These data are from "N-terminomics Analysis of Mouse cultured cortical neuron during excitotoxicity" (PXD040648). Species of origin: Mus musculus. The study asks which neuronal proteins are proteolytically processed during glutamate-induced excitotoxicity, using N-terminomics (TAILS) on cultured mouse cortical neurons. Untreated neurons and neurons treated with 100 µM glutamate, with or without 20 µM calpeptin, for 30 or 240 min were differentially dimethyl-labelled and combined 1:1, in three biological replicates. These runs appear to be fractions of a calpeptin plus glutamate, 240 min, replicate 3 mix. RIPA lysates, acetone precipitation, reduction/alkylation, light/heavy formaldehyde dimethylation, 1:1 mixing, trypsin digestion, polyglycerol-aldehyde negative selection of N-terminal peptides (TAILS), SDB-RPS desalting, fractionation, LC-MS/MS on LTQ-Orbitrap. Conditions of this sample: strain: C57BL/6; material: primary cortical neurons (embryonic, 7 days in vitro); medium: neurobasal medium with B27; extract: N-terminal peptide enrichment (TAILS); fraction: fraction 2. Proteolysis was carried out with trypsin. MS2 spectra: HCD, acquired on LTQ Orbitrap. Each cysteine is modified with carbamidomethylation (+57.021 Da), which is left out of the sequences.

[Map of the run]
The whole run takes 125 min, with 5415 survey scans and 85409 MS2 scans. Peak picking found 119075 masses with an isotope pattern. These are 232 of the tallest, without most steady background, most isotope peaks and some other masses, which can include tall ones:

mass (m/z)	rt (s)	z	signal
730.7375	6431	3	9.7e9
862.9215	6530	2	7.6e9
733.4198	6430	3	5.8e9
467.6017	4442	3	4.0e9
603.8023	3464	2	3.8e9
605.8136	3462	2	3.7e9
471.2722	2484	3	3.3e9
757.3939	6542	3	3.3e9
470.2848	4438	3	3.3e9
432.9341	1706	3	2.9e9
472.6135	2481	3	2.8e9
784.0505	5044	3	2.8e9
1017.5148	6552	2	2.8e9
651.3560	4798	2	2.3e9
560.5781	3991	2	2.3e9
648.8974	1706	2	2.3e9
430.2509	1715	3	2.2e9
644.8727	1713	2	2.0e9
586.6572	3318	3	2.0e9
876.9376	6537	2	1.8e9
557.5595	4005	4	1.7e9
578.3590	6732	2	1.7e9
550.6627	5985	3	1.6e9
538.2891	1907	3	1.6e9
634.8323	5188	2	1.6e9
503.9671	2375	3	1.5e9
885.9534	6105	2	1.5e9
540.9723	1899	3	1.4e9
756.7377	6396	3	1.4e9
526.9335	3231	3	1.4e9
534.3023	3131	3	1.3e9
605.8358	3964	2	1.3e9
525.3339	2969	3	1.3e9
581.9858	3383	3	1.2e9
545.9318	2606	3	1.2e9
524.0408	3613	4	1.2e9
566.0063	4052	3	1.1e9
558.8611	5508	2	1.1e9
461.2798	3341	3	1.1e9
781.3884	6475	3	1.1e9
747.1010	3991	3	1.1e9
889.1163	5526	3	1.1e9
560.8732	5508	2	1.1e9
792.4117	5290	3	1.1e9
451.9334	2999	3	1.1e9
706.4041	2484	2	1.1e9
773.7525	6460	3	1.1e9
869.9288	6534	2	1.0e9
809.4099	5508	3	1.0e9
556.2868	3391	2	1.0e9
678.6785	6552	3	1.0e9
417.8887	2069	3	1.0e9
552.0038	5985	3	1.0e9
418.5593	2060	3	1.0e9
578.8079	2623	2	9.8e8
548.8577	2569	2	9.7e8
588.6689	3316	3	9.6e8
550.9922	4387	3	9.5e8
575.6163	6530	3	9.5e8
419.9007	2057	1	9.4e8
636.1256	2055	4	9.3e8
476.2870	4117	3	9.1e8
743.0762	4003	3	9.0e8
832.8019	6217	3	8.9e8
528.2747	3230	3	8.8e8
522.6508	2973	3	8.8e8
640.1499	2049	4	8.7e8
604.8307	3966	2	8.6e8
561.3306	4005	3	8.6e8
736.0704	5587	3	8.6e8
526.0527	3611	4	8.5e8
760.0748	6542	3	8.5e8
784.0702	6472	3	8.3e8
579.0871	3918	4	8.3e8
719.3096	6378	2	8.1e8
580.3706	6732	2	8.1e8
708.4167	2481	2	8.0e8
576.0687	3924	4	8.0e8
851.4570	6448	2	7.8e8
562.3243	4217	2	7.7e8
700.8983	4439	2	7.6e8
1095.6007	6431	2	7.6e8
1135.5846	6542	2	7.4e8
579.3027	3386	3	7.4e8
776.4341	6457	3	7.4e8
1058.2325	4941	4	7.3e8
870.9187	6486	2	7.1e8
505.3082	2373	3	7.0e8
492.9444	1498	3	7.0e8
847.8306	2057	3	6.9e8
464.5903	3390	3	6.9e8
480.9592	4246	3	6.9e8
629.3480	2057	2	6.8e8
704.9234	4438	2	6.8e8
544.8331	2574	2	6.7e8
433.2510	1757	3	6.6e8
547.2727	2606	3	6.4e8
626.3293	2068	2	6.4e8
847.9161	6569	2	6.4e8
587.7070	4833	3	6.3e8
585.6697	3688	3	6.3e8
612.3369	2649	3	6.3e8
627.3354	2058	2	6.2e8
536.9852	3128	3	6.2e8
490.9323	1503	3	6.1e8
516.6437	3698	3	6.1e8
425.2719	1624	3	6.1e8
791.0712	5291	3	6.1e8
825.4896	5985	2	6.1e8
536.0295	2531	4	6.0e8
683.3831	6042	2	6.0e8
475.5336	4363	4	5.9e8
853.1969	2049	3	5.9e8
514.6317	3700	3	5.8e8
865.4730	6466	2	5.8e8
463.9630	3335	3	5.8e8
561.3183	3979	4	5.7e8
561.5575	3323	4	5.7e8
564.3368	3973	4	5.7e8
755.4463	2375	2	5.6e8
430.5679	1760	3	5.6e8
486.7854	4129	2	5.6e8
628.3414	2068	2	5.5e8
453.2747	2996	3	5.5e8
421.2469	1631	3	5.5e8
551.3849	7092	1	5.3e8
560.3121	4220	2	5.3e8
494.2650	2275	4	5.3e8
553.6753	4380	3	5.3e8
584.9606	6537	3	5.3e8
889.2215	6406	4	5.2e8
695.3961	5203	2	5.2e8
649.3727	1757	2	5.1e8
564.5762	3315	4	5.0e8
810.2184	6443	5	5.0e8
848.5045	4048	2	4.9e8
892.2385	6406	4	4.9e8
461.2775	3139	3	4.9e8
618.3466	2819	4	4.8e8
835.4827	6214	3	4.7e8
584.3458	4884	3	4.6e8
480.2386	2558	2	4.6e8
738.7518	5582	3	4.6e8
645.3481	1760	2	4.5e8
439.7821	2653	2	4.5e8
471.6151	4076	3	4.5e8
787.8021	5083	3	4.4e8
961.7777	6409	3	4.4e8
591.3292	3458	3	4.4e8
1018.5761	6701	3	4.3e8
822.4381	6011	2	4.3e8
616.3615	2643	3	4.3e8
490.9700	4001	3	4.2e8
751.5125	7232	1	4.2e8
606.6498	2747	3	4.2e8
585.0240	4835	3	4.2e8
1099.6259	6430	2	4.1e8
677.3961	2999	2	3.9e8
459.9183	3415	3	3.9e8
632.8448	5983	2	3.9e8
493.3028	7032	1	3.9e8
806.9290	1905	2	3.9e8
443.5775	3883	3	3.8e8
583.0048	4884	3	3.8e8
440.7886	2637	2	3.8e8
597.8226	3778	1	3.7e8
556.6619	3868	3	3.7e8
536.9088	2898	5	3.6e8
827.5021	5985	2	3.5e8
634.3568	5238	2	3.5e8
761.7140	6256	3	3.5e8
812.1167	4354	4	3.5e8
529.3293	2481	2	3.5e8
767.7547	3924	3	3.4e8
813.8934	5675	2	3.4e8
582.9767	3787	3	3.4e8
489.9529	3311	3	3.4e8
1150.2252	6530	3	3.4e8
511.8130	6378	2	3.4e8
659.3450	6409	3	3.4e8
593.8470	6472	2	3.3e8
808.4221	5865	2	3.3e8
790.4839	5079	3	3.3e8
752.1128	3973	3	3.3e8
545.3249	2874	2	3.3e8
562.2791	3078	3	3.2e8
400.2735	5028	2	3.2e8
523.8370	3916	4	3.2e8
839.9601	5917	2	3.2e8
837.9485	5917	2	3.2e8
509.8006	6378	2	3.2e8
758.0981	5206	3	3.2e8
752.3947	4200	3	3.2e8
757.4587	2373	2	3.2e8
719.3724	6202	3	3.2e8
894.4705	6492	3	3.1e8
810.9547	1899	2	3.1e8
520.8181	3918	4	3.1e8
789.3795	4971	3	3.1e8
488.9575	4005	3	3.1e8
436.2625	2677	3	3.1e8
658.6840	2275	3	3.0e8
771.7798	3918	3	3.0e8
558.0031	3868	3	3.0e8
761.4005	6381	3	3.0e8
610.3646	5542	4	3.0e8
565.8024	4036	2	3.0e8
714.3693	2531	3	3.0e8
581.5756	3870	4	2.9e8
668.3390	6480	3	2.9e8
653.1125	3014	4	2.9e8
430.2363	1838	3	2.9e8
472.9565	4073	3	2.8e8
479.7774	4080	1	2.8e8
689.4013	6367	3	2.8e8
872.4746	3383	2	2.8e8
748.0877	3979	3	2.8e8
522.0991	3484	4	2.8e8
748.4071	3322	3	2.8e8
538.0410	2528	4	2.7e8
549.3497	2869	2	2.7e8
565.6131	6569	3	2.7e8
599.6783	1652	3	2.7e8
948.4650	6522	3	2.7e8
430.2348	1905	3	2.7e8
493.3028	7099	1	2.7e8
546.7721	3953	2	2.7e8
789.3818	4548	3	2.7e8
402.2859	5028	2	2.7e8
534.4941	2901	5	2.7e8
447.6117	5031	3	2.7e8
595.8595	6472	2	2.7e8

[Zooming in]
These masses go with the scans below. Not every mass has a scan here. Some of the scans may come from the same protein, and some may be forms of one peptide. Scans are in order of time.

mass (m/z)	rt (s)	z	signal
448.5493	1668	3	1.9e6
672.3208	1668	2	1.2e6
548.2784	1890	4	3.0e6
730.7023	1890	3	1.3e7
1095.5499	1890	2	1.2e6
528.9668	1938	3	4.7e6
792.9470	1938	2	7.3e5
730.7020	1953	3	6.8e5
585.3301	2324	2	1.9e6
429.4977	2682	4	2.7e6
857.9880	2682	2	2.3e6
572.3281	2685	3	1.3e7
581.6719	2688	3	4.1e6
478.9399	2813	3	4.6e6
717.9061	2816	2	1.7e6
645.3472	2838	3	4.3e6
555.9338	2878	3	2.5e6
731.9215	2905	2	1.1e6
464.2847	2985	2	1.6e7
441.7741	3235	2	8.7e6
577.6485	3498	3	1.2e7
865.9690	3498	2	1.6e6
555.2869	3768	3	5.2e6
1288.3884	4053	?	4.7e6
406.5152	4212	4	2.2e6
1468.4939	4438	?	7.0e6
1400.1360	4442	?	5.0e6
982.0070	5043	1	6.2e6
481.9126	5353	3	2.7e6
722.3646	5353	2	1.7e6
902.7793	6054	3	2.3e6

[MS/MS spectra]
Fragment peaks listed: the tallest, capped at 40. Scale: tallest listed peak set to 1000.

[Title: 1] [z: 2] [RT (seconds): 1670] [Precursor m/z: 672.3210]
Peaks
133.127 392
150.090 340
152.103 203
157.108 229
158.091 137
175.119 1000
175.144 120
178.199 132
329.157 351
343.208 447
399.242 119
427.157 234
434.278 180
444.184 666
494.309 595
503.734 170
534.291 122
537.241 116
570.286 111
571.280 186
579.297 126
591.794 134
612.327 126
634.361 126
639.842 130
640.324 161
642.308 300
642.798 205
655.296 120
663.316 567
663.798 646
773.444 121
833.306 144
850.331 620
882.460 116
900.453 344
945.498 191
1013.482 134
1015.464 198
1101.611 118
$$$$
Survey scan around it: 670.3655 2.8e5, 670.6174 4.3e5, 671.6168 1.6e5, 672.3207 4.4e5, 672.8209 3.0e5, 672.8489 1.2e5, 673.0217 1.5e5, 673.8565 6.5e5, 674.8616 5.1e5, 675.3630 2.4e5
Top hit: RGDDSFGDK[Dimethyl]YR (prob. 90%)
Protein: Eukaryotic translation initiation factor 4B (Eif4b, Q8BGD9)
Annotated peaks:
mz,ion
175.119,y1
444.184,b4
850.331,b8
494.309,y3
663.316,precursor-H2O^2
329.157,b3
900.453,y7
427.157,b4-NH3
157.108,y1-H2O
503.734,b9^2
833.306,b8-NH3
158.091,y1-NH3

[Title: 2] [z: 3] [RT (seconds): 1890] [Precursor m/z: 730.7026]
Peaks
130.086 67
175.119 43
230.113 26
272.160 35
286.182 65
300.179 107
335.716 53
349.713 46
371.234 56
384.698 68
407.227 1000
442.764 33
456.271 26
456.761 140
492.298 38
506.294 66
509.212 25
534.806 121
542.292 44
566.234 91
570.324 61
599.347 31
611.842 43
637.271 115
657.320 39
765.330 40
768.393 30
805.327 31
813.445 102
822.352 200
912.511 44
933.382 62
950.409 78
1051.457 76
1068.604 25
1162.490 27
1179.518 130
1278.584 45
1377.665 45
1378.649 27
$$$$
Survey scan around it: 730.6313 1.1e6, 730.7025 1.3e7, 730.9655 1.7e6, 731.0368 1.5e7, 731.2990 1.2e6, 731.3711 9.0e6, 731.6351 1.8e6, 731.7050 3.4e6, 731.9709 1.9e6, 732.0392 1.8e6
Top hit: [Dimethyl]-KDGNK[Dimethyl]VDVVGATQGQAGSCSR (prob. 90%)
Protein: Eukaryotic translation initiation factor 4B (Eif4b, Q8BGD9)
Annotated peaks:
mz,ion
407.227,b7^2
822.352,y8
456.761,b8^2
1179.518,y12
534.806,b10^2
637.271,y6
300.179,b5^2
813.445,b7
566.234,y5
950.409,y9
1051.457,y10
506.294,b9^2
933.382,y9-NH3
570.324,b11^2
349.713,b6^2
1278.584,y13
1377.665,y14
912.511,b8
175.119,y1
611.842,b12-H2O^2
765.330,y7
272.160,b2
599.347,b5
805.327,y8-NH3
1162.490,y12-NH3
230.113,int TQ
1068.604,b10
509.212,y4

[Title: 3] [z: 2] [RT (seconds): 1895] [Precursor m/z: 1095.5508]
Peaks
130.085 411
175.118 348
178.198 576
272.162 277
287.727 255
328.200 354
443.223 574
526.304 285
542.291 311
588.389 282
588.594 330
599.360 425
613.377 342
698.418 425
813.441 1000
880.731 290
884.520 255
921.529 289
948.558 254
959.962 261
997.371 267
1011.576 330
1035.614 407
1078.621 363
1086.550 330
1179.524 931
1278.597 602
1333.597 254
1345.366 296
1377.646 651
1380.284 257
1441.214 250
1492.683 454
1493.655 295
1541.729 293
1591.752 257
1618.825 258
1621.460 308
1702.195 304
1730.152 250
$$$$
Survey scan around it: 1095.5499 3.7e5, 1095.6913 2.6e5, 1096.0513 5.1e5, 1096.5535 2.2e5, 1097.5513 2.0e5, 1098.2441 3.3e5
Top hit: [Dimethyl]-KDGNK[Dimethyl]VDVVGATQGQAGSCSR (prob. 20%); else K[Dimethyl]DGNK[Dimethyl]VDVVGATQGQAGSCSR (prob. 20%); else anything else (prob. 60%)
The site of the modification is ambiguous.
Protein: Eukaryotic translation initiation factor 4B (Eif4b, Q8BGD9), if the peptide is right
Annotated peaks, assuming the first:
mz,ion
813.441,b7
1179.524,y12
1377.646,y14
1278.597,y13
443.223,b4
1492.683,y15
599.360,b5
698.418,b6
175.118,y1
1086.550,precursor-H2O^2
1011.576,b9
272.162,b2
959.962,y19^2
1591.752,y16

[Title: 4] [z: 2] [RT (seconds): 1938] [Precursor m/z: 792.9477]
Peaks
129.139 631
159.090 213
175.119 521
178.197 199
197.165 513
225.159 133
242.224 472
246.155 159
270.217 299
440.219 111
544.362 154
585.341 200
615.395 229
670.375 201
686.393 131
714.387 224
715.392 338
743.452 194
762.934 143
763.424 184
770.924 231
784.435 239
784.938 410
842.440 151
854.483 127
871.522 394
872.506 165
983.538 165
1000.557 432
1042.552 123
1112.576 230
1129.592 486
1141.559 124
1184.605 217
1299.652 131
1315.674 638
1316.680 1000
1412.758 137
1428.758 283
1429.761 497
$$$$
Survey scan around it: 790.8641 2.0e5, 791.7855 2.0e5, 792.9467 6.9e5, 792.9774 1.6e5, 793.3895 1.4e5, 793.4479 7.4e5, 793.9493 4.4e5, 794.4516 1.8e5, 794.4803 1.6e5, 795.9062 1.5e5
Top hit: [Dimethyl]-KLWEEQQAAAK[Dimethyl]AR (prob. 60%); else K[Dimethyl]LWEEQQAAAK[Dimethyl]AR (prob. 30%)
The site of the modification is ambiguous.
Protein: Glucosidase 2 subunit beta (Prkcsh, O08795)
Annotated peaks, assuming the first:
mz,ion
1316.680,y11+i
1315.674,y11
129.139,a1
175.119,y1
1129.592,y10
242.224,a2
1000.557,y9
784.938,precursor-NH3^2+i
871.522,y8
270.217,b2
1428.758,y12
784.435,precursor-NH3^2
1112.576,b9
615.395,y6
714.387,b5
159.090,imm W
670.375,b11^2
585.341,b4
743.452,y7
983.538,y9-NH3
246.155,y2
544.362,y5
842.440,b6
854.483,y8-NH3

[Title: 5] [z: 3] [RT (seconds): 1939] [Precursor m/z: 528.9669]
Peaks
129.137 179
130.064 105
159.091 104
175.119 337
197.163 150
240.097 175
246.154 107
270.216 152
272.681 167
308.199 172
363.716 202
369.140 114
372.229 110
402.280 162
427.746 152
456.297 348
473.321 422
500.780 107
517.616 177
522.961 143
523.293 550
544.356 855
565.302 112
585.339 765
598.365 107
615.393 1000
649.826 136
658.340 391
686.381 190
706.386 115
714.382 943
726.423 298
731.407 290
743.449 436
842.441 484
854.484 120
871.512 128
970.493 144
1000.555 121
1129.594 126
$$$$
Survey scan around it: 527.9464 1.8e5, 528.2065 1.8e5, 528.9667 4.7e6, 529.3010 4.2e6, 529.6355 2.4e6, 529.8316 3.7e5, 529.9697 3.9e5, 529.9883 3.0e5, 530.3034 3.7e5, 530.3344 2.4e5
Top hit: K[Dimethyl]LWEEQQAAAK[Dimethyl]AR (prob. 90%)
Protein: Glucosidase 2 subunit beta (Prkcsh, O08795)
Annotated peaks:
mz,ion
615.393,y6
714.382,b5
544.356,y5
585.339,b4
523.293,precursor-NH3^3
842.441,b6
743.449,y7
473.321,y4
658.340,y11^2
456.297,b3
175.119,y1
726.423,y7-NH3
363.716,y7-NH3^2
129.137,a1
308.199,y6^2
272.681,y5^2
402.280,y3
270.216,b2
427.746,y8-NH3^2
970.493,b7
522.961,precursor-H2O^3
649.826,y11-NH3^2
871.512,y8
1129.594,y10
1000.555,y9
854.484,y8-NH3
565.302,y10^2
372.229,y7^2
246.154,y2
500.780,y9^2
598.365,y6-NH3
159.091,imm W

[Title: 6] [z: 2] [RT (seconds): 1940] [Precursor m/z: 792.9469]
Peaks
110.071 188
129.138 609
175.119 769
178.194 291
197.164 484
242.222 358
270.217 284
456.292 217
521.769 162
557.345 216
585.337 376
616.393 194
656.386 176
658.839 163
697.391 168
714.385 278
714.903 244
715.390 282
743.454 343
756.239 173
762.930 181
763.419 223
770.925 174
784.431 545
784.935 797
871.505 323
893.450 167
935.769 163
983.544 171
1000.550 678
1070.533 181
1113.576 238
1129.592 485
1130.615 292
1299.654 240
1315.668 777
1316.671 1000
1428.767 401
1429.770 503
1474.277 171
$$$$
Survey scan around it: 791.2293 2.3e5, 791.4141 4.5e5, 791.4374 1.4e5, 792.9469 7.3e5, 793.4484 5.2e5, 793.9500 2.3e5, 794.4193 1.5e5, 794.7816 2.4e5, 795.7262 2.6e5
Same neutral mass as scan 5, in a different charge state and at about the same time. A modification may sit on another residue here, which would move the fragments between the two sites. Recurring here: scan 5's b3, b4, b5, y1, y7, y8, y9 and y10.
Top hit: [Dimethyl]-KLWEEQQAAAK[Dimethyl]AR (prob. 65%); else K[Dimethyl]LWEEQQAAAK[Dimethyl]AR (prob. 25%)
The site of the modification is ambiguous.
Protein: Glucosidase 2 subunit beta (Prkcsh, O08795)
Annotated peaks, assuming the first:
mz,ion
1316.671,y11+i
784.935,precursor-NH3^2+i
1315.668,y11
175.119,y1
1000.550,y9
129.138,a1
784.431,precursor-NH3^2
1429.770,y12+i
1129.592,y10
1428.767,y12
585.337,b4
242.222,a2
743.454,y7
871.505,y8
270.217,b2
714.385,b5
456.292,b3
557.345,a4

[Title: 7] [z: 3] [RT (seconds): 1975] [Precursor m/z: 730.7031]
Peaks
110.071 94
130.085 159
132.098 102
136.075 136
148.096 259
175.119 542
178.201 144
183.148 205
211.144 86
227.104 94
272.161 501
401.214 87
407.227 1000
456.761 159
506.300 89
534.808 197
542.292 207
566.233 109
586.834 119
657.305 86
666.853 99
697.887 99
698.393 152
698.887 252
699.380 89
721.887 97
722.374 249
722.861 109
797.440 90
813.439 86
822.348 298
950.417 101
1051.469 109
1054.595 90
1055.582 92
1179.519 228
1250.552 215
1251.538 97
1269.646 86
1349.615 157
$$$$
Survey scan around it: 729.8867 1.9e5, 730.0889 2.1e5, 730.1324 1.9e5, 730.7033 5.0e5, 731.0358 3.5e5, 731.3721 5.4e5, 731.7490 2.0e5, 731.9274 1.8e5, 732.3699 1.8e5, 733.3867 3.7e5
The same precursor as scan 2. Shared peaks include that scan's b9^2, b10^2, y1, y5, y8, y9, y10 and y12.
Top hit: [Dimethyl]-KDGNK[Dimethyl]VDVVGATQGQAGSCSR (prob. 85%); else K[Dimethyl]DGNK[Dimethyl]VDVVGATQGQAGSCSR (prob. 5%)
The site of the modification is ambiguous.
Protein: Eukaryotic translation initiation factor 4B (Eif4b, Q8BGD9)
Annotated peaks, assuming the first:
mz,ion
407.227,b7^2
175.119,y1
272.161,b2
822.348,y8
1179.519,y12
534.808,b10^2
456.761,b8^2
1051.469,y10
566.233,y5
950.417,y9
506.300,b9^2
813.439,b7

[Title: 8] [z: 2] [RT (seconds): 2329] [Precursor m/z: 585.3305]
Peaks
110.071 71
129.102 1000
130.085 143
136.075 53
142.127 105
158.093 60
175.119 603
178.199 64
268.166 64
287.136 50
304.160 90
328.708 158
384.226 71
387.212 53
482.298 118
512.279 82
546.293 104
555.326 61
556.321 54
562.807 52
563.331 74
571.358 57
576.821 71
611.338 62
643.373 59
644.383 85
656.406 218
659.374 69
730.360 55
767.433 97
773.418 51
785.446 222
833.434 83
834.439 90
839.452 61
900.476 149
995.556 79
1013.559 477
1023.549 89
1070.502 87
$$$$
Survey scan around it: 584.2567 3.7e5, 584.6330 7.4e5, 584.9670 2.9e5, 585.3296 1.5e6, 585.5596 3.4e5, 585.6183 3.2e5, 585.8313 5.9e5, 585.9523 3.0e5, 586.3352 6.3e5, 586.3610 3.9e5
Top hit: [Dimethyl]-QLDEPK[Dimethyl]LDR (prob. 90%)
Protein: Eukaryotic translation initiation factor 4B (Eif4b, Q8BGD9)
Annotated peaks:
mz,ion
129.102,a1
175.119,y1
1013.559,y8
785.446,y6
656.406,y5
328.708,y5^2
900.476,y7
482.298,int PK[Dimethyl]LD
767.433,b6
995.556,b8
576.821,precursor-NH3^2
384.226,b6^2
158.093,y1-NH3

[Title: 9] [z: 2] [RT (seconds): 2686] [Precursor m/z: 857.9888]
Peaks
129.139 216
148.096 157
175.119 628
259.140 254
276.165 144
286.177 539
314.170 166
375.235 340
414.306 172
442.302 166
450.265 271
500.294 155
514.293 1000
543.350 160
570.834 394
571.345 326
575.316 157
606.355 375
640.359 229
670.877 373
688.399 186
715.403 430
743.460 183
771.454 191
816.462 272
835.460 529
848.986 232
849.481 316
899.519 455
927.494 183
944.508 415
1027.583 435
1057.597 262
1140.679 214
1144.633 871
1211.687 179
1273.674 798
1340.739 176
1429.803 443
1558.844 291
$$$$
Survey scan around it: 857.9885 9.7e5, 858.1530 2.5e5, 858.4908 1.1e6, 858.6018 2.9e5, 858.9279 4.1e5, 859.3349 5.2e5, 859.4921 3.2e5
Top hit: [Dimethyl]-KEK[Dimethyl]ESLQQLAEVTR (prob. 90%)
Protein: Glucosidase 2 subunit beta (Prkcsh, O08795)
Annotated peaks:
mz,ion
514.293,b8^2
1144.633,y10
1273.674,y11
175.119,y1
286.177,b2
899.519,b7
1429.803,y12
1027.583,b8
715.403,y12^2
944.508,y8
570.834,b9^2
606.355,b10^2
670.877,b11^2
375.235,y3
571.345,b4
849.481,precursor-NH3^2
1558.844,y13
816.462,y7
450.265,b7^2
1057.597,y9
259.140,y2-NH3
848.986,precursor-H2O^2
640.359,b5-H2O
129.139,a1
1140.679,b9
771.454,b6
688.399,y6
927.494,y8-NH3
1211.687,b10
1340.739,b11
414.306,a3
442.302,b3
314.170,int LAE
543.350,a4
575.316,y5
276.165,y2

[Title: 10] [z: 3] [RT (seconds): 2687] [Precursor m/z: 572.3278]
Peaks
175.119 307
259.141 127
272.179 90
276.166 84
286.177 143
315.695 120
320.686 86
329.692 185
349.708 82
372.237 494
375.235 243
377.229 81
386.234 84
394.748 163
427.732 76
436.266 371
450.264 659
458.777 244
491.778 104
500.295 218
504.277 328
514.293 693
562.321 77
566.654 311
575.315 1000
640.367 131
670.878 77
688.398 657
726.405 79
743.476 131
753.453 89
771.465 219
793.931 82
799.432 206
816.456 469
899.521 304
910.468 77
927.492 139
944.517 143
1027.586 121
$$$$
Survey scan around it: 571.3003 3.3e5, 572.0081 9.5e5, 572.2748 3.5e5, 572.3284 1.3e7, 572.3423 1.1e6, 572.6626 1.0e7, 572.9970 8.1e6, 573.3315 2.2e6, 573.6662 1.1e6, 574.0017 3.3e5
Same neutral mass as scan 9, in a different charge state and at about the same time. A modification may sit on another residue here, which would move the fragments between the two sites. The peaks in common include scan 9's b11^2, y1, y2, y3, y5, y6, y7 and y8.
Top hit: K[Dimethyl]EK[Dimethyl]ESLQQLAEVTR (prob. 65%); else [Dimethyl]-KEK[Dimethyl]ESLQQLAEVTR (prob. 20%); else anything else (prob. 15%)
The site of the modification is ambiguous.
Protein: Glucosidase 2 subunit beta (Prkcsh, O08795)
Annotated peaks, assuming the first:
mz,ion
575.315,y5
514.293,b8^2
450.264,b7^2
688.398,y6
816.456,y7
504.277,y4
566.654,precursor-NH3^3
175.119,y1
899.521,b7
375.235,y3
771.465,b6
799.432,y7-NH3
329.692,b5^2
944.517,y8
286.177,b2
927.492,y8-NH3
640.367,b5-H2O
259.141,y2-NH3
1027.586,b8
753.453,b6-H2O
320.686,b5-H2O^2
276.166,y2
386.234,b6^2
377.229,b6-H2O^2
562.321,b9-NH3^2
670.878,b11^2

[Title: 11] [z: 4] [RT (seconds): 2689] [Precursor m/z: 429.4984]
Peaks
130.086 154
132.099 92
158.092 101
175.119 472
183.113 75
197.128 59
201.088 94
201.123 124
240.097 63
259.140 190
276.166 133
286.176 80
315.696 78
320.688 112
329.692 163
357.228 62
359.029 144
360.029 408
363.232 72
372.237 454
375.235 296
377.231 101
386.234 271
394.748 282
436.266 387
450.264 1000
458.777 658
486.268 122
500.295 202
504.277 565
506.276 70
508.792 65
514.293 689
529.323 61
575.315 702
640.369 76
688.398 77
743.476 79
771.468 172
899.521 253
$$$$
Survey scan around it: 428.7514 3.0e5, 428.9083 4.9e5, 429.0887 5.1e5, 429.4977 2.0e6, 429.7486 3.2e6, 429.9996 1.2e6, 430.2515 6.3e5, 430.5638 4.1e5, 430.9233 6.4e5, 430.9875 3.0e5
The same neutral mass as scan 9, in a different charge state and at about the same time. A modification may sit on another residue here, which would move the fragments between the two sites. Shared peaks include that scan's b7, b7^2, b8^2, y1, y2, y3, y5 and y6.
Top hit: K[Dimethyl]EK[Dimethyl]ESLQQLAEVTR (prob. 55%); else [Dimethyl]-KEK[Dimethyl]ESLQQLAEVTR (prob. 30%)
The site of the modification is ambiguous.
Protein: Glucosidase 2 subunit beta (Prkcsh, O08795)
Annotated peaks, assuming the first:
mz,ion
450.264,b7^2
575.315,y5
514.293,b8^2
504.277,y4
175.119,y1
375.235,y3
386.234,b6^2
899.521,b7
259.140,y2-NH3
771.468,b6
329.692,b5^2
276.166,y2
201.123,int SL
486.268,y4-H2O
320.688,b5-H2O^2
158.092,y1-NH3
377.231,b6-H2O^2
201.088,int AE
286.176,b2
688.398,y6
640.369,b5-H2O
183.113,int SL-H2O
357.228,y3-H2O

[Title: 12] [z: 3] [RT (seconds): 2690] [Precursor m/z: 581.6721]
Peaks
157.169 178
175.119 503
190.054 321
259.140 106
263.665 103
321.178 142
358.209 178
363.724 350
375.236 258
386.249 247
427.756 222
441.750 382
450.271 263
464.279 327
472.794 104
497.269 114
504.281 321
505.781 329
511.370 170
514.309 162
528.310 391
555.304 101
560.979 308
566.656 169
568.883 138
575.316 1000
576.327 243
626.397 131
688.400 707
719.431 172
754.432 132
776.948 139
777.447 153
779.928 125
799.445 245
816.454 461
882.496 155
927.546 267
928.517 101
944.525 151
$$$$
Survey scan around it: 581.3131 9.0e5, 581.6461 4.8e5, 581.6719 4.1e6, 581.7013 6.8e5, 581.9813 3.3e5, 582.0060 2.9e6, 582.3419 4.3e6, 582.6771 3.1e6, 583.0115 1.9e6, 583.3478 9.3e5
Relative to scan 9, this peptide measures about 28.03 Da heavier. Recurring here: that scan's y1, y3, y5, y6, y7 and y8. Moved by the same mass, divided by the ion's charge: that scan's b7 to 927.546, b7^2 to 464.279, b8^2 to 528.310.
Top hit: [Dimethyl]-K[Dimethyl]EK[Dimethyl]ESLQQLAEVTR (prob. 90%)
Protein: Glucosidase 2 subunit beta (Prkcsh, O08795)
Annotated peaks:
mz,ion
575.316,y5
688.400,y6
175.119,y1
816.454,y7
528.310,b8^2
464.279,b7^2
504.281,y4
927.546,b7
375.236,y3
358.209,y3-NH3
157.169,a1
944.525,y8
779.928,y13^2
259.140,y2-NH3

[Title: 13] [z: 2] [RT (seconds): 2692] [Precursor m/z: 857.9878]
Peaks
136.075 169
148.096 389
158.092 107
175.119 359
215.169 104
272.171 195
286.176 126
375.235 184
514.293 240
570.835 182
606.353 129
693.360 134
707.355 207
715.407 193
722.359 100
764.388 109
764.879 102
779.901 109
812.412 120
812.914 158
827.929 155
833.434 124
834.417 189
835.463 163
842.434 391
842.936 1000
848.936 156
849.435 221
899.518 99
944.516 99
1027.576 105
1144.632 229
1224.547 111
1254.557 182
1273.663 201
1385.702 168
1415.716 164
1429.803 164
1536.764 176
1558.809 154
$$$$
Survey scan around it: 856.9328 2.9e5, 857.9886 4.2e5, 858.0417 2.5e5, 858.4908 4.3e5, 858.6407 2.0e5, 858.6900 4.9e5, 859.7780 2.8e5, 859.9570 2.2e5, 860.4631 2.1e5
The same precursor as scan 9 and at about the same time. The peaks in common include that scan's b10^2, y1, y3, y8, y10, y11, y12 and y12^2.
Top hit: [Dimethyl]-KEK[Dimethyl]ESLQQLAEVTR (prob. 85%); else anything else (prob. 15%)
Protein: Glucosidase 2 subunit beta (Prkcsh, O08795)
Annotated peaks:
mz,ion
175.119,y1
514.293,b8^2
1144.632,y10
1273.663,y11
715.407,y12^2
375.235,y3
570.835,b9^2
1429.803,y12
606.353,b10^2
286.176,b2
158.092,y1-NH3
1027.576,b8
944.516,y8
899.518,b7

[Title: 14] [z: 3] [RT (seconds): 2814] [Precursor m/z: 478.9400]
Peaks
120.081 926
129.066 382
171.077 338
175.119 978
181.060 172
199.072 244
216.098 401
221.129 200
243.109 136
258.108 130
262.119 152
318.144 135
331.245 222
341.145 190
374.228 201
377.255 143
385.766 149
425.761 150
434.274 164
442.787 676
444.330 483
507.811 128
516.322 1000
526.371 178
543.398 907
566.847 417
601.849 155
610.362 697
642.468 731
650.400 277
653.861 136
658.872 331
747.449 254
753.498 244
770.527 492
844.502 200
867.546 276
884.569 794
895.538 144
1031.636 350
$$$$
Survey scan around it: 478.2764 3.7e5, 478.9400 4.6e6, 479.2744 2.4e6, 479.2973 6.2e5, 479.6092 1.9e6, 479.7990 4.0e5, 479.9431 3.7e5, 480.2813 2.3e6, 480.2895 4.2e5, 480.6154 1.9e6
Top hit: TNSTFNQVVLK[Dimethyl]R (prob. 90%)
Protein: Large ribosomal subunit protein eL18 (Rpl18, P35980)
Annotated peaks:
mz,ion
516.322,y8^2
175.119,y1
120.081,imm F
543.398,y4
884.569,y7
642.468,y5
610.362,y10^2
442.787,y7^2
770.527,y6
444.330,y3
566.847,y9^2
216.098,b2
1031.636,y8
658.872,y11-NH3^2
867.546,y7-NH3
199.072,b2-NH3
753.498,y6-NH3
331.245,y2
526.371,y4-NH3
434.274,y7-NH3^2
601.849,y10-NH3^2
262.119,int FN
385.766,y6^2
377.255,y6-NH3^2
243.109,int NQ
507.811,y8-NH3^2

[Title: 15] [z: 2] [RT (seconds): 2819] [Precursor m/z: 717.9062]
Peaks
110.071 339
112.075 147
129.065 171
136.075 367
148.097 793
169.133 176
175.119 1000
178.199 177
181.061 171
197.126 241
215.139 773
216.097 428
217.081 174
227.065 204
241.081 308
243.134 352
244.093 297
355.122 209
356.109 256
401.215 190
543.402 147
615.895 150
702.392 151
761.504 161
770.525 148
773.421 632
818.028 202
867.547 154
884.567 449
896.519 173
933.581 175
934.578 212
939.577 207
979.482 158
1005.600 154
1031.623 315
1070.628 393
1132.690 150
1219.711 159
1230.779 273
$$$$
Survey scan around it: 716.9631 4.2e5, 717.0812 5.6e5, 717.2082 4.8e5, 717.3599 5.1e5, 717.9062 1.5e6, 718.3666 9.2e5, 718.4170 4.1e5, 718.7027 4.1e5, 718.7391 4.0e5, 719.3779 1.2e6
Same neutral mass as scan 14, in a different charge state and at about the same time. The peaks in common include scan 14's b2, y1, y4, y6, y7 and y8.
Top hit: TNSTFNQVVLK[Dimethyl]R (prob. 85%); else anything else (prob. 15%)
Protein: Large ribosomal subunit protein eL18 (Rpl18, P35980)
Annotated peaks:
mz,ion
175.119,y1
884.567,y7
216.097,b2
1031.623,y8
1219.711,y10
867.547,y7-NH3
1132.690,y9
770.525,y6
543.402,y4

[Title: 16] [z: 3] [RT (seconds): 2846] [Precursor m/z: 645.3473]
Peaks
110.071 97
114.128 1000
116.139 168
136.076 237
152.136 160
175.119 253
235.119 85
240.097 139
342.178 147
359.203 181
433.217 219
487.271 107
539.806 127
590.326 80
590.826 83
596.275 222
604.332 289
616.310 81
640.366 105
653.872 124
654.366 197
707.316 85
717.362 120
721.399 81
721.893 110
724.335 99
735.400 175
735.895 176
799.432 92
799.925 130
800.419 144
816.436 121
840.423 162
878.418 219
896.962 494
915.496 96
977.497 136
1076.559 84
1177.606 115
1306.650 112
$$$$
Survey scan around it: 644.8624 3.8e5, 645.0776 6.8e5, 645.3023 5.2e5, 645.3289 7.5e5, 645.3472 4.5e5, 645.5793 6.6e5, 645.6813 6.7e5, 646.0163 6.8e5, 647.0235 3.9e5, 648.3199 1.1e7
Top hit: [Dimethyl]-LLCGK[Dimethyl]ETVVTSTTEPSR (prob. 90%)
Protein: Glucosidase 2 subunit beta (Prkcsh, O08795)
Annotated peaks:
mz,ion
114.128,a1
896.962,y16^2
175.119,y1
878.418,y8
359.203,y3
840.423,y15^2
342.178,y3-NH3
977.497,y9
1177.606,y11
1306.650,y12
487.271,int LCGK[Dimethyl]
1076.559,y10

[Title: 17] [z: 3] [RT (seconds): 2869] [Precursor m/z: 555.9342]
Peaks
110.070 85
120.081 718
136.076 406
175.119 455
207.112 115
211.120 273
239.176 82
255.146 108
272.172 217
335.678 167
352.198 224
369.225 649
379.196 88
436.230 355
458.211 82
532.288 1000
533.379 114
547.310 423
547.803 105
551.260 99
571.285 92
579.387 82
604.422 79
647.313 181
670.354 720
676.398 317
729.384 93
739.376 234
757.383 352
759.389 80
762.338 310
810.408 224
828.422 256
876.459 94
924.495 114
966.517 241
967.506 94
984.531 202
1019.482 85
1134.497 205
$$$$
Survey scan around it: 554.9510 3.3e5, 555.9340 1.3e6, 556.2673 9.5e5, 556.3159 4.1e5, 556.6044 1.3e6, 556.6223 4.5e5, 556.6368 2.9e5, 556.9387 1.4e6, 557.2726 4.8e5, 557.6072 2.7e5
Top hit: AR[Dimethyl]PTTDSFDDYPPR (prob. 50%); else anything else (prob. 50%)
Protein: Eukaryotic translation initiation factor 4B (Eif4b, Q8BGD9), if the peptide is right
Annotated peaks:
mz,ion
532.288,y4
670.354,b6
120.081,b2-NH3^2
369.225,y3
175.119,y1
136.076,imm Y
757.383,b7
762.338,y6
739.376,b7-H2O
352.198,y3-NH3
272.172,y2
1134.497,b10
647.313,y5
335.678,b6^2
255.146,y2-NH3
729.384,a7
379.196,b7^2
1019.482,b9

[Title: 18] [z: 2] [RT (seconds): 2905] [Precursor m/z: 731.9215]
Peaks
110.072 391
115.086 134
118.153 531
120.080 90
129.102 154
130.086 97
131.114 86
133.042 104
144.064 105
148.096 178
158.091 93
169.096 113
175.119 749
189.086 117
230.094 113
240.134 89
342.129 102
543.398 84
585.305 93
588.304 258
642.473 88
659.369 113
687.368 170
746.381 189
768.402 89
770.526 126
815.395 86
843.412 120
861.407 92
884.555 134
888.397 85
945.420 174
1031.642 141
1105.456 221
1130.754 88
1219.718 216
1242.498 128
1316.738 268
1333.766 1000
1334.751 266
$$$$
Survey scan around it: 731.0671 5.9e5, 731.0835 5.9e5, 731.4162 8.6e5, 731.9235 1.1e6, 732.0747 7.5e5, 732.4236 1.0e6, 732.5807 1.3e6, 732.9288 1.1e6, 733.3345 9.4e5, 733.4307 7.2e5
Relative to scan 14, the neutral mass is about 28.03 Da heavier. Shared peaks include that scan's y1, y4, y5, y6, y7 and y8.
Top hit: [Dimethyl]-TNSTFNQVVLK[Dimethyl]R (prob. 90%)
Protein: Large ribosomal subunit protein eL18 (Rpl18, P35980)
Annotated peaks:
mz,ion
1333.766,y11
175.119,y1
1316.738,y11-NH3
1219.718,y10
1031.642,y8
884.555,y7
770.526,y6
189.086,int ST
130.086,b1
158.091,y1-NH3
120.080,imm F
642.473,y5
543.398,y4

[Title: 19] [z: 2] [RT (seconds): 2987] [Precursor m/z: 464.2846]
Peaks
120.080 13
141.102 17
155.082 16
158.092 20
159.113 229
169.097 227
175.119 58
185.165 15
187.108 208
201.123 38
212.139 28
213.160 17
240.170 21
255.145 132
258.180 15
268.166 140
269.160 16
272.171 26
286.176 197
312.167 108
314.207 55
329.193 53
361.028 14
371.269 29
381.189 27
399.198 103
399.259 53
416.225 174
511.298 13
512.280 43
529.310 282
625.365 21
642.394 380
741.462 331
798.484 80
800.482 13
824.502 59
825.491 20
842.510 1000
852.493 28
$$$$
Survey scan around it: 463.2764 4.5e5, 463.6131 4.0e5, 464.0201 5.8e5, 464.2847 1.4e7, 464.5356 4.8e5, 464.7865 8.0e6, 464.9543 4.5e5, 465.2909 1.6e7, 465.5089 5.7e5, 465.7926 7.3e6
Top hit: [Dimethyl]-GTVLLSGPR (prob. 90%)
Protein: Large ribosomal subunit protein eL18 (Rpl18, P35980)
Annotated peaks:
mz,ion
842.510,y8
642.394,y6
741.462,y7
529.310,y5
159.113,a2
169.097,b2-H2O
187.108,b2
286.176,b3
416.225,y4
268.166,b3-H2O
255.145,y2-NH3
312.167,y3-NH3
399.198,y4-NH3
824.502,y8-H2O
175.119,y1
314.207,int TVL
329.193,y3
399.259,b4
512.280,y5-NH3
201.123,int TV
272.171,y2
625.365,y6-NH3
825.491,y8-NH3
158.092,y1-NH3
213.160,int VL
155.082,int GP
185.165,int VL-CO
258.180,a3
511.298,y5-H2O

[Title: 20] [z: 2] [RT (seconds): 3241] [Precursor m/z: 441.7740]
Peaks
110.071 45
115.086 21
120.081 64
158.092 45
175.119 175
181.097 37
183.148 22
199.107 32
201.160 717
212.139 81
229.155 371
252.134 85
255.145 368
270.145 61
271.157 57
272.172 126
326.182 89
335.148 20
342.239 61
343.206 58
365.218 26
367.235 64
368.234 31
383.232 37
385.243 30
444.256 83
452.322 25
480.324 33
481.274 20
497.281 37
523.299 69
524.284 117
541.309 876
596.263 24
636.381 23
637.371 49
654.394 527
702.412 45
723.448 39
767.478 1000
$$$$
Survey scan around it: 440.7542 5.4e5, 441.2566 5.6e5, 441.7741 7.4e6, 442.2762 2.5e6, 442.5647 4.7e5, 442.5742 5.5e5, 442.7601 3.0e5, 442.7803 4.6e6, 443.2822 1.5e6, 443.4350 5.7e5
Top hit: [Dimethyl]-SILPTAPR (prob. 90%)
Protein: Eukaryotic translation initiation factor 4B (Eif4b, Q8BGD9)
Annotated peaks:
mz,ion
767.478,y7
541.309,y5
201.160,a2
654.394,y6
229.155,b2
255.145,y2-NH3
175.119,y1
272.172,y2
524.284,y5-NH3
326.182,y3-NH3
252.134,int PTA-H2O
444.256,y4
523.299,y5-H2O
270.145,int PTA
342.239,b3
343.206,y3
271.157,y5^2
637.371,y6-NH3
158.092,y1-NH3
383.232,int LPTA
181.097,int PT-H2O
199.107,int PT
636.381,y6-H2O

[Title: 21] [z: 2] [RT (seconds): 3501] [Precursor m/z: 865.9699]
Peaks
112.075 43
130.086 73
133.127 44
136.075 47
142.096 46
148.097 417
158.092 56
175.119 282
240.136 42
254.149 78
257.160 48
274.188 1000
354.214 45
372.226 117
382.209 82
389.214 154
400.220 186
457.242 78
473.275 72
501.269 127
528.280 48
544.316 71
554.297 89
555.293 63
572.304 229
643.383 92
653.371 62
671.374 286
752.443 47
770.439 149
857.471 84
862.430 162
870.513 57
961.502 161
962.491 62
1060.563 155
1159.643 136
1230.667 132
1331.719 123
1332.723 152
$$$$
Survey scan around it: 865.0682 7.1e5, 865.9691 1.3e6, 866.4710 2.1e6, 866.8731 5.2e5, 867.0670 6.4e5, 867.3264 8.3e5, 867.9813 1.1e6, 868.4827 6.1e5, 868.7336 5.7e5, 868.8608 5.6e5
Top hit: ENK[Dimethyl]TAVVVGTVTDDVR (prob. 85%); else anything else (prob. 15%)
Protein: Large ribosomal subunit protein eL18 (Rpl18, P35980)
Annotated peaks:
mz,ion
274.188,y2
671.374,b6
175.119,y1
572.304,b5
400.220,b3
862.430,y8
961.502,y9
1060.563,y10
389.214,y3
1332.723,y13+i
770.439,b7
1159.643,y11
1230.667,y12
501.269,b4
1331.719,y13
372.226,a3
554.297,b5-H2O
382.209,b3-H2O
473.275,a4
653.371,b6-H2O
158.092,y1-NH3
257.160,y2-NH3

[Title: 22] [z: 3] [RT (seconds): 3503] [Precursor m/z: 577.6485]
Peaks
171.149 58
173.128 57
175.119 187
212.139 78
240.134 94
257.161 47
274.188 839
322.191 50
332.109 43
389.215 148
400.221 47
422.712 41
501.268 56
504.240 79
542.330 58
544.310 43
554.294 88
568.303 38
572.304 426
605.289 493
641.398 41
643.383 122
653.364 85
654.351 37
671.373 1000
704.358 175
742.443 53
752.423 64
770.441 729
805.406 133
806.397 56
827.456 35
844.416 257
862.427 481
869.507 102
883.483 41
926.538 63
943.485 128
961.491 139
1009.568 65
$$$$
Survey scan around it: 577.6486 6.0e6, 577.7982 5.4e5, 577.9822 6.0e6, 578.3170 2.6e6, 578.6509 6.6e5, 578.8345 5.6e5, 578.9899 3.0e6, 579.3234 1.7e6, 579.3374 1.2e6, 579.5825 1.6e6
The same neutral mass as scan 21, in a different charge state and at about the same time. Shared peaks include scan 21's b5, b6, b7, y1, y2, y3, y8 and y9.
Top hit: ENK[Dimethyl]TAVVVGTVTDDVR (prob. 85%); else anything else (prob. 15%)
Protein: Large ribosomal subunit protein eL18 (Rpl18, P35980)
Annotated peaks:
mz,ion
671.373,b6
274.188,y2
770.441,b7
605.289,y5
862.427,y8
572.304,b5
844.416,y8-H2O
175.119,y1
704.358,y6
389.215,y3
961.491,y9
805.406,y7
943.485,y9-H2O
643.383,a6
869.507,b8
554.294,b5-H2O
653.364,b6-H2O
504.240,y4
1009.568,b10-H2O
926.538,b9
501.268,b4
742.443,a7
400.221,b3
257.161,y2-NH3
332.109,int TDD
544.310,a5
422.712,y8-H2O^2
654.351,b6-NH3

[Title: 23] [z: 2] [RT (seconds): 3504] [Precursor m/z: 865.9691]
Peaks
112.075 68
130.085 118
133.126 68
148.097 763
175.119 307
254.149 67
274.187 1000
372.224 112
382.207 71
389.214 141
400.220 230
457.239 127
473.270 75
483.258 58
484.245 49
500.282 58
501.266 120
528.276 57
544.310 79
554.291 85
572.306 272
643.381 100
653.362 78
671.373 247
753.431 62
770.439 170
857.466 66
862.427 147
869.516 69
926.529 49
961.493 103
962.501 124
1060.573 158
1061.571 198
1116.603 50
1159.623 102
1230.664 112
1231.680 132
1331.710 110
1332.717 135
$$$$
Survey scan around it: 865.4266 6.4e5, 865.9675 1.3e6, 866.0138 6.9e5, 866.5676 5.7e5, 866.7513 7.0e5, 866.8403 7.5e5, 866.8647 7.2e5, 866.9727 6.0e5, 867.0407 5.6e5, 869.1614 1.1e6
Same neutral mass as scan 22, in a different charge state and at about the same time. The peaks in common include that scan's b7, b8, b9, y1, y2, y3, y8 and y9.
Top hit: ENK[Dimethyl]TAVVVGTVTDDVR (prob. 85%); else anything else (prob. 15%)
Protein: Large ribosomal subunit protein eL18 (Rpl18, P35980)
Annotated peaks:
mz,ion
274.187,y2
175.119,y1
572.306,b5
671.373,b6
400.220,b3
1061.571,y10+i
770.439,b7
1060.573,y10
862.427,y8
389.214,y3
1332.717,y13+i
962.501,y9+i
501.266,b4
1230.664,y12
372.224,a3
1331.710,y13
961.493,y9
1159.623,y11
643.381,a6
554.291,b5-H2O
544.310,a5
653.362,b6-H2O
473.270,a4
382.207,b3-H2O
869.516,b8
857.466,precursor-NH3^2
483.258,b4-H2O
484.245,b4-NH3
926.529,b9

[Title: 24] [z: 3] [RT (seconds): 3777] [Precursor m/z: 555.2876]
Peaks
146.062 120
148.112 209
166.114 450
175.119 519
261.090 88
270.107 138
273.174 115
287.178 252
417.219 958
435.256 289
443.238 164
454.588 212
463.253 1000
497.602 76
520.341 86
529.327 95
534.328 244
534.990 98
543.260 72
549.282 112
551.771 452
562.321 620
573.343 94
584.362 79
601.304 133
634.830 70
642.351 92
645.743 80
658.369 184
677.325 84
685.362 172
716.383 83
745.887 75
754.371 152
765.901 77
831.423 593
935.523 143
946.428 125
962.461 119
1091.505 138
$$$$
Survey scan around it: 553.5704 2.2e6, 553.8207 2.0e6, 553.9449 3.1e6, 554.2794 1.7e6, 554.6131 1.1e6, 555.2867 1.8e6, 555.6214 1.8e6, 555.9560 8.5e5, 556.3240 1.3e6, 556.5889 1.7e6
Top hit: not identified

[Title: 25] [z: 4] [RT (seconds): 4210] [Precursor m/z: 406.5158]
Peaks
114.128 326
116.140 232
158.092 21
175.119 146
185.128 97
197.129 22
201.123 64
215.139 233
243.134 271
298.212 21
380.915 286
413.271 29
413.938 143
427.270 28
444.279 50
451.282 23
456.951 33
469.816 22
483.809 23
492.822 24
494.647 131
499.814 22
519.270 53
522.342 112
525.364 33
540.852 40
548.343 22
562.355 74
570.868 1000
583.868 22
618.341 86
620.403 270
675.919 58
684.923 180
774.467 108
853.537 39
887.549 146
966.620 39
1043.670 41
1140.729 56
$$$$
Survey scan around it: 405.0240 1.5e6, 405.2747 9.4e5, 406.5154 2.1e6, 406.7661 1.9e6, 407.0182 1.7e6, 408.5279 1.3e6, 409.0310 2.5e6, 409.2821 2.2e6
Top hit: [Dimethyl]-ILEVPK[Dimethyl]LK[Dimethyl]VCALR (prob. 90%)
Protein: Large ribosomal subunit protein eL18 (Rpl18, P35980)
Annotated peaks:
mz,ion
570.868,y9^2
114.128,a1
380.915,y9^3
243.134,int LE
620.403,y10^2
215.139,int LE-CO
684.923,y11^2
175.119,y1
887.549,y7
413.938,y10^3
494.647,y12^3
522.342,y8^2
774.467,y6
185.128,int AL
618.341,y5
562.355,b5-H2O
675.919,y11-H2O^2
1140.729,y9
519.270,y4
444.279,y7^2
1043.670,y8
456.951,y11^3
197.129,int VP
158.092,y1-NH3

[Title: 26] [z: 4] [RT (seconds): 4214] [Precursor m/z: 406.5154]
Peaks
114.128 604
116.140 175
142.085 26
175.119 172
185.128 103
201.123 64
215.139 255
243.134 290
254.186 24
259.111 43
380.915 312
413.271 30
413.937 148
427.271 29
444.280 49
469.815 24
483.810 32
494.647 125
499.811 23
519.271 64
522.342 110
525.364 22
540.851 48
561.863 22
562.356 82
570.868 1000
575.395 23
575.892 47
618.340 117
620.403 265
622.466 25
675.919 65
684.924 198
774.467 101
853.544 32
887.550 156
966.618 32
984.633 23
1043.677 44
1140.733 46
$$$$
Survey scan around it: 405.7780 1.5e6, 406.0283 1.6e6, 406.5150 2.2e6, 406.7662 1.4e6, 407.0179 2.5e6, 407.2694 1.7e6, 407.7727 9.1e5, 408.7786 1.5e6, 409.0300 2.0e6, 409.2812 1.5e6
The same precursor as scan 25 and at about the same time. Recurring here: scan 25's y8^2, y9, y9^2, y9^3, y10^2, y10^3, y11^2 and y12^3.
Top hit: [Dimethyl]-ILEVPK[Dimethyl]LK[Dimethyl]VCALR (prob. 90%)
Protein: Large ribosomal subunit protein eL18 (Rpl18, P35980)
Annotated peaks:
mz,ion
570.868,y9^2
114.128,a1
380.915,y9^3
243.134,int LE
620.403,y10^2
215.139,int LE-CO
684.924,y11^2
175.119,y1
887.550,y7
413.937,y10^3
494.647,y12^3
618.340,y5
522.342,y8^2
185.128,int AL
774.467,y6
562.356,b5-H2O
675.919,y11-H2O^2
519.271,y4
444.280,y7^2
1140.733,y9
1043.677,y8
622.466,int PK[Dimethyl]LK[Dimethyl]V
254.186,int PK[Dimethyl]

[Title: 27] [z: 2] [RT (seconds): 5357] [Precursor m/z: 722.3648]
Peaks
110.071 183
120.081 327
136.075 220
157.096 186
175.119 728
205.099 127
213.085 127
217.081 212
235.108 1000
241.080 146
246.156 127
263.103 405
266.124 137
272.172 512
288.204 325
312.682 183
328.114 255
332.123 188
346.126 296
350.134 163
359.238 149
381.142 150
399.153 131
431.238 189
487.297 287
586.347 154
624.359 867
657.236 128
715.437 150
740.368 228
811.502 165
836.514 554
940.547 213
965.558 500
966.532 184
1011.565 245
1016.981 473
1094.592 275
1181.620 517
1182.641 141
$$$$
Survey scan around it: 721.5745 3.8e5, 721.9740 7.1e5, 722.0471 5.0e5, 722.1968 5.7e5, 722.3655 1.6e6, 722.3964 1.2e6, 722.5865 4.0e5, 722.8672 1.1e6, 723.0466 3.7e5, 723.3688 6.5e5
Top hit: DFSEELVHQLAR (prob. 99%)
Protein: Fasciculation and elongation protein zeta-1 (Fez1, Q8K0X8)
Annotated peaks:
mz,ion
235.108,a2
624.359,y5
175.119,y1
836.514,y7
1181.620,y10
965.558,y8
263.103,b2
120.081,imm F
346.126,int SEE
487.297,y4
1094.592,y9
328.114,int SEE-H2O
217.081,int SE
332.123,b3-H2O
110.071,imm H
350.134,b3
359.238,y3
266.124,int HQ
246.156,y2

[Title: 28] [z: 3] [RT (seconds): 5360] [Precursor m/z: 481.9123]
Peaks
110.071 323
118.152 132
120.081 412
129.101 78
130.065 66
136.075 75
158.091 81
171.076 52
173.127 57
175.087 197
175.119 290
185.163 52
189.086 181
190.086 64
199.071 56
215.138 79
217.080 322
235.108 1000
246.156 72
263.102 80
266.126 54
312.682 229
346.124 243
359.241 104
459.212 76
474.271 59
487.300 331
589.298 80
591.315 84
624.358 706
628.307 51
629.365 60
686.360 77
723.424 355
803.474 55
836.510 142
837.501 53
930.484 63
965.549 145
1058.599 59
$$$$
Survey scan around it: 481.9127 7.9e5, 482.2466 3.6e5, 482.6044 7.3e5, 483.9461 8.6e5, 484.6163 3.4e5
The same neutral mass as scan 27, at another charge and at about the same time. Shared peaks include scan 27's b2, y1, y2, y3, y4, y5, y7 and y8.
Top hit: DFSEELVHQLAR (prob. 99%)
Protein: Fasciculation and elongation protein zeta-1 (Fez1, Q8K0X8)
Annotated peaks:
mz,ion
235.108,a2
624.358,y5
120.081,imm F
723.424,y6
487.300,y4
110.071,imm H
217.080,int SE
175.119,y1
346.124,int SEE
312.682,y5^2
189.086,int SE-CO
965.549,y8
836.510,y7
359.241,y3
591.315,y10^2
158.091,y1-NH3
263.102,b2
459.212,int SEEL
246.156,y2
474.271,y8-H2O^2
199.071,int SE-H2O
266.126,int HQ

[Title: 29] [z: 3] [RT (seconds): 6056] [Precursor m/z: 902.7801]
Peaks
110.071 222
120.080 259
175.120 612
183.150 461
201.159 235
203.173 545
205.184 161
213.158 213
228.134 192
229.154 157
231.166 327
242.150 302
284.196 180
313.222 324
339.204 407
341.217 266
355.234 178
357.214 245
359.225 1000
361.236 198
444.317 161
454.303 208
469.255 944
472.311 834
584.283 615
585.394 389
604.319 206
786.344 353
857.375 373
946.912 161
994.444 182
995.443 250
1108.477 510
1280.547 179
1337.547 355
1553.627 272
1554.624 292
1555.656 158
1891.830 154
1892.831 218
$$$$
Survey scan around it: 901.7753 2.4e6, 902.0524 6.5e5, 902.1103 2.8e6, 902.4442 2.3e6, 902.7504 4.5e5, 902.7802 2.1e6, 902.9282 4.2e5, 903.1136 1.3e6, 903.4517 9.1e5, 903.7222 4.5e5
Top hit: [Dimethyl:2H(4)]-TVAGIIVEPIQSEGGDNHASDDFFR (prob. 90%)
Protein: 4-aminobutyrate aminotransferase, mitochondrial (Abat, P61922)
Annotated peaks:
mz,ion
469.255,y3
584.283,y4
175.120,y1
1108.477,y9
339.204,int PIQ
857.375,y7
1337.547,y12
786.344,y6
242.150,int IQ
1554.624,y14+i
1553.627,y14
341.217,int VAGI
120.080,imm F
110.071,imm H
1892.831,y17+i
213.158,int IV
361.236,b4
228.134,int VAG
994.444,y8
284.196,int GII
1280.547,y11
355.234,int AGII
205.184,a2
1891.830,y17

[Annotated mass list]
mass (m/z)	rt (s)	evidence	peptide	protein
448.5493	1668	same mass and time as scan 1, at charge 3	RGDDSFGDK[Dimethyl]YR	Eif4b
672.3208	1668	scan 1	RGDDSFGDK[Dimethyl]YR	Eif4b
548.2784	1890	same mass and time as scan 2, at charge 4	[Dimethyl]-KDGNK[Dimethyl]VDVVGATQGQAGSCSR	Eif4b
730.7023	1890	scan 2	[Dimethyl]-KDGNK[Dimethyl]VDVVGATQGQAGSCSR	Eif4b
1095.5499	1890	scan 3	[Dimethyl]-KDGNK[Dimethyl]VDVVGATQGQAGSCSR (only a guess)	Eif4b, if the peptide is right
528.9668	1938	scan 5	K[Dimethyl]LWEEQQAAAK[Dimethyl]AR	Prkcsh
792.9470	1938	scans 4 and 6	[Dimethyl]-KLWEEQQAAAK[Dimethyl]AR (site uncertain)	Prkcsh
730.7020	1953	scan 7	[Dimethyl]-KDGNK[Dimethyl]VDVVGATQGQAGSCSR (site uncertain)	Eif4b
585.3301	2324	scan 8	[Dimethyl]-QLDEPK[Dimethyl]LDR	Eif4b
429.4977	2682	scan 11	K[Dimethyl]EK[Dimethyl]ESLQQLAEVTR (site uncertain)	Prkcsh
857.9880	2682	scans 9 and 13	[Dimethyl]-KEK[Dimethyl]ESLQQLAEVTR	Prkcsh
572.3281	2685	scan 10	K[Dimethyl]EK[Dimethyl]ESLQQLAEVTR (site uncertain)	Prkcsh
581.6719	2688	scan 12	[Dimethyl]-K[Dimethyl]EK[Dimethyl]ESLQQLAEVTR	Prkcsh
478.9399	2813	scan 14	TNSTFNQVVLK[Dimethyl]R	Rpl18
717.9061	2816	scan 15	TNSTFNQVVLK[Dimethyl]R	Rpl18
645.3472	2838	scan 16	[Dimethyl]-LLCGK[Dimethyl]ETVVTSTTEPSR	Prkcsh
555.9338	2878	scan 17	AR[Dimethyl]PTTDSFDDYPPR (uncertain)	Eif4b, if the peptide is right
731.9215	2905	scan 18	[Dimethyl]-TNSTFNQVVLK[Dimethyl]R	Rpl18
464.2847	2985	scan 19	[Dimethyl]-GTVLLSGPR	Rpl18
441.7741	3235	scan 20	[Dimethyl]-SILPTAPR	Eif4b
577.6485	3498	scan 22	ENK[Dimethyl]TAVVVGTVTDDVR	Rpl18
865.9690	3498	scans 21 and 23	ENK[Dimethyl]TAVVVGTVTDDVR	Rpl18
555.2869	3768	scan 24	unknown	-
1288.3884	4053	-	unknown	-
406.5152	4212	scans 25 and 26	[Dimethyl]-ILEVPK[Dimethyl]LK[Dimethyl]VCALR	Rpl18
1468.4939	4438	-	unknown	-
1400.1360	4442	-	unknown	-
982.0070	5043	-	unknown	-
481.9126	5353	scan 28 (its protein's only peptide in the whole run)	DFSEELVHQLAR	Fez1 (rests on one peptide)
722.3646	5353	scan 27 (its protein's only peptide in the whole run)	DFSEELVHQLAR	Fez1 (rests on one peptide)
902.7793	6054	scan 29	[Dimethyl:2H(4)]-TVAGIIVEPIQSEGGDNHASDDFFR	Abat

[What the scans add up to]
- Scans 1, 2, 7, 8 and 20: 4 peptides of Eukaryotic translation initiation factor 4B (Eif4b, Q8BGD9). These scans cover residues 71-78, 215-225, 390-398 and 525-545 of its 611 residues. Scans 3 and 17 may belong here too.
- Scans 4, 5, 6, 9, 10, 11, 12, 13 and 16: 3 peptides of Glucosidase 2 subunit beta (Prkcsh, O08795). These scans cover residues 122-135, 196-208 and 476-492 of its 521 residues.
- Scans 14, 15, 18, 19, 21, 22, 23, 25 and 26: 4 peptides of Large ribosomal subunit protein eL18 (Rpl18, P35980). These scans cover residues 39-50, 76-104 and 135-143 of its 188 residues.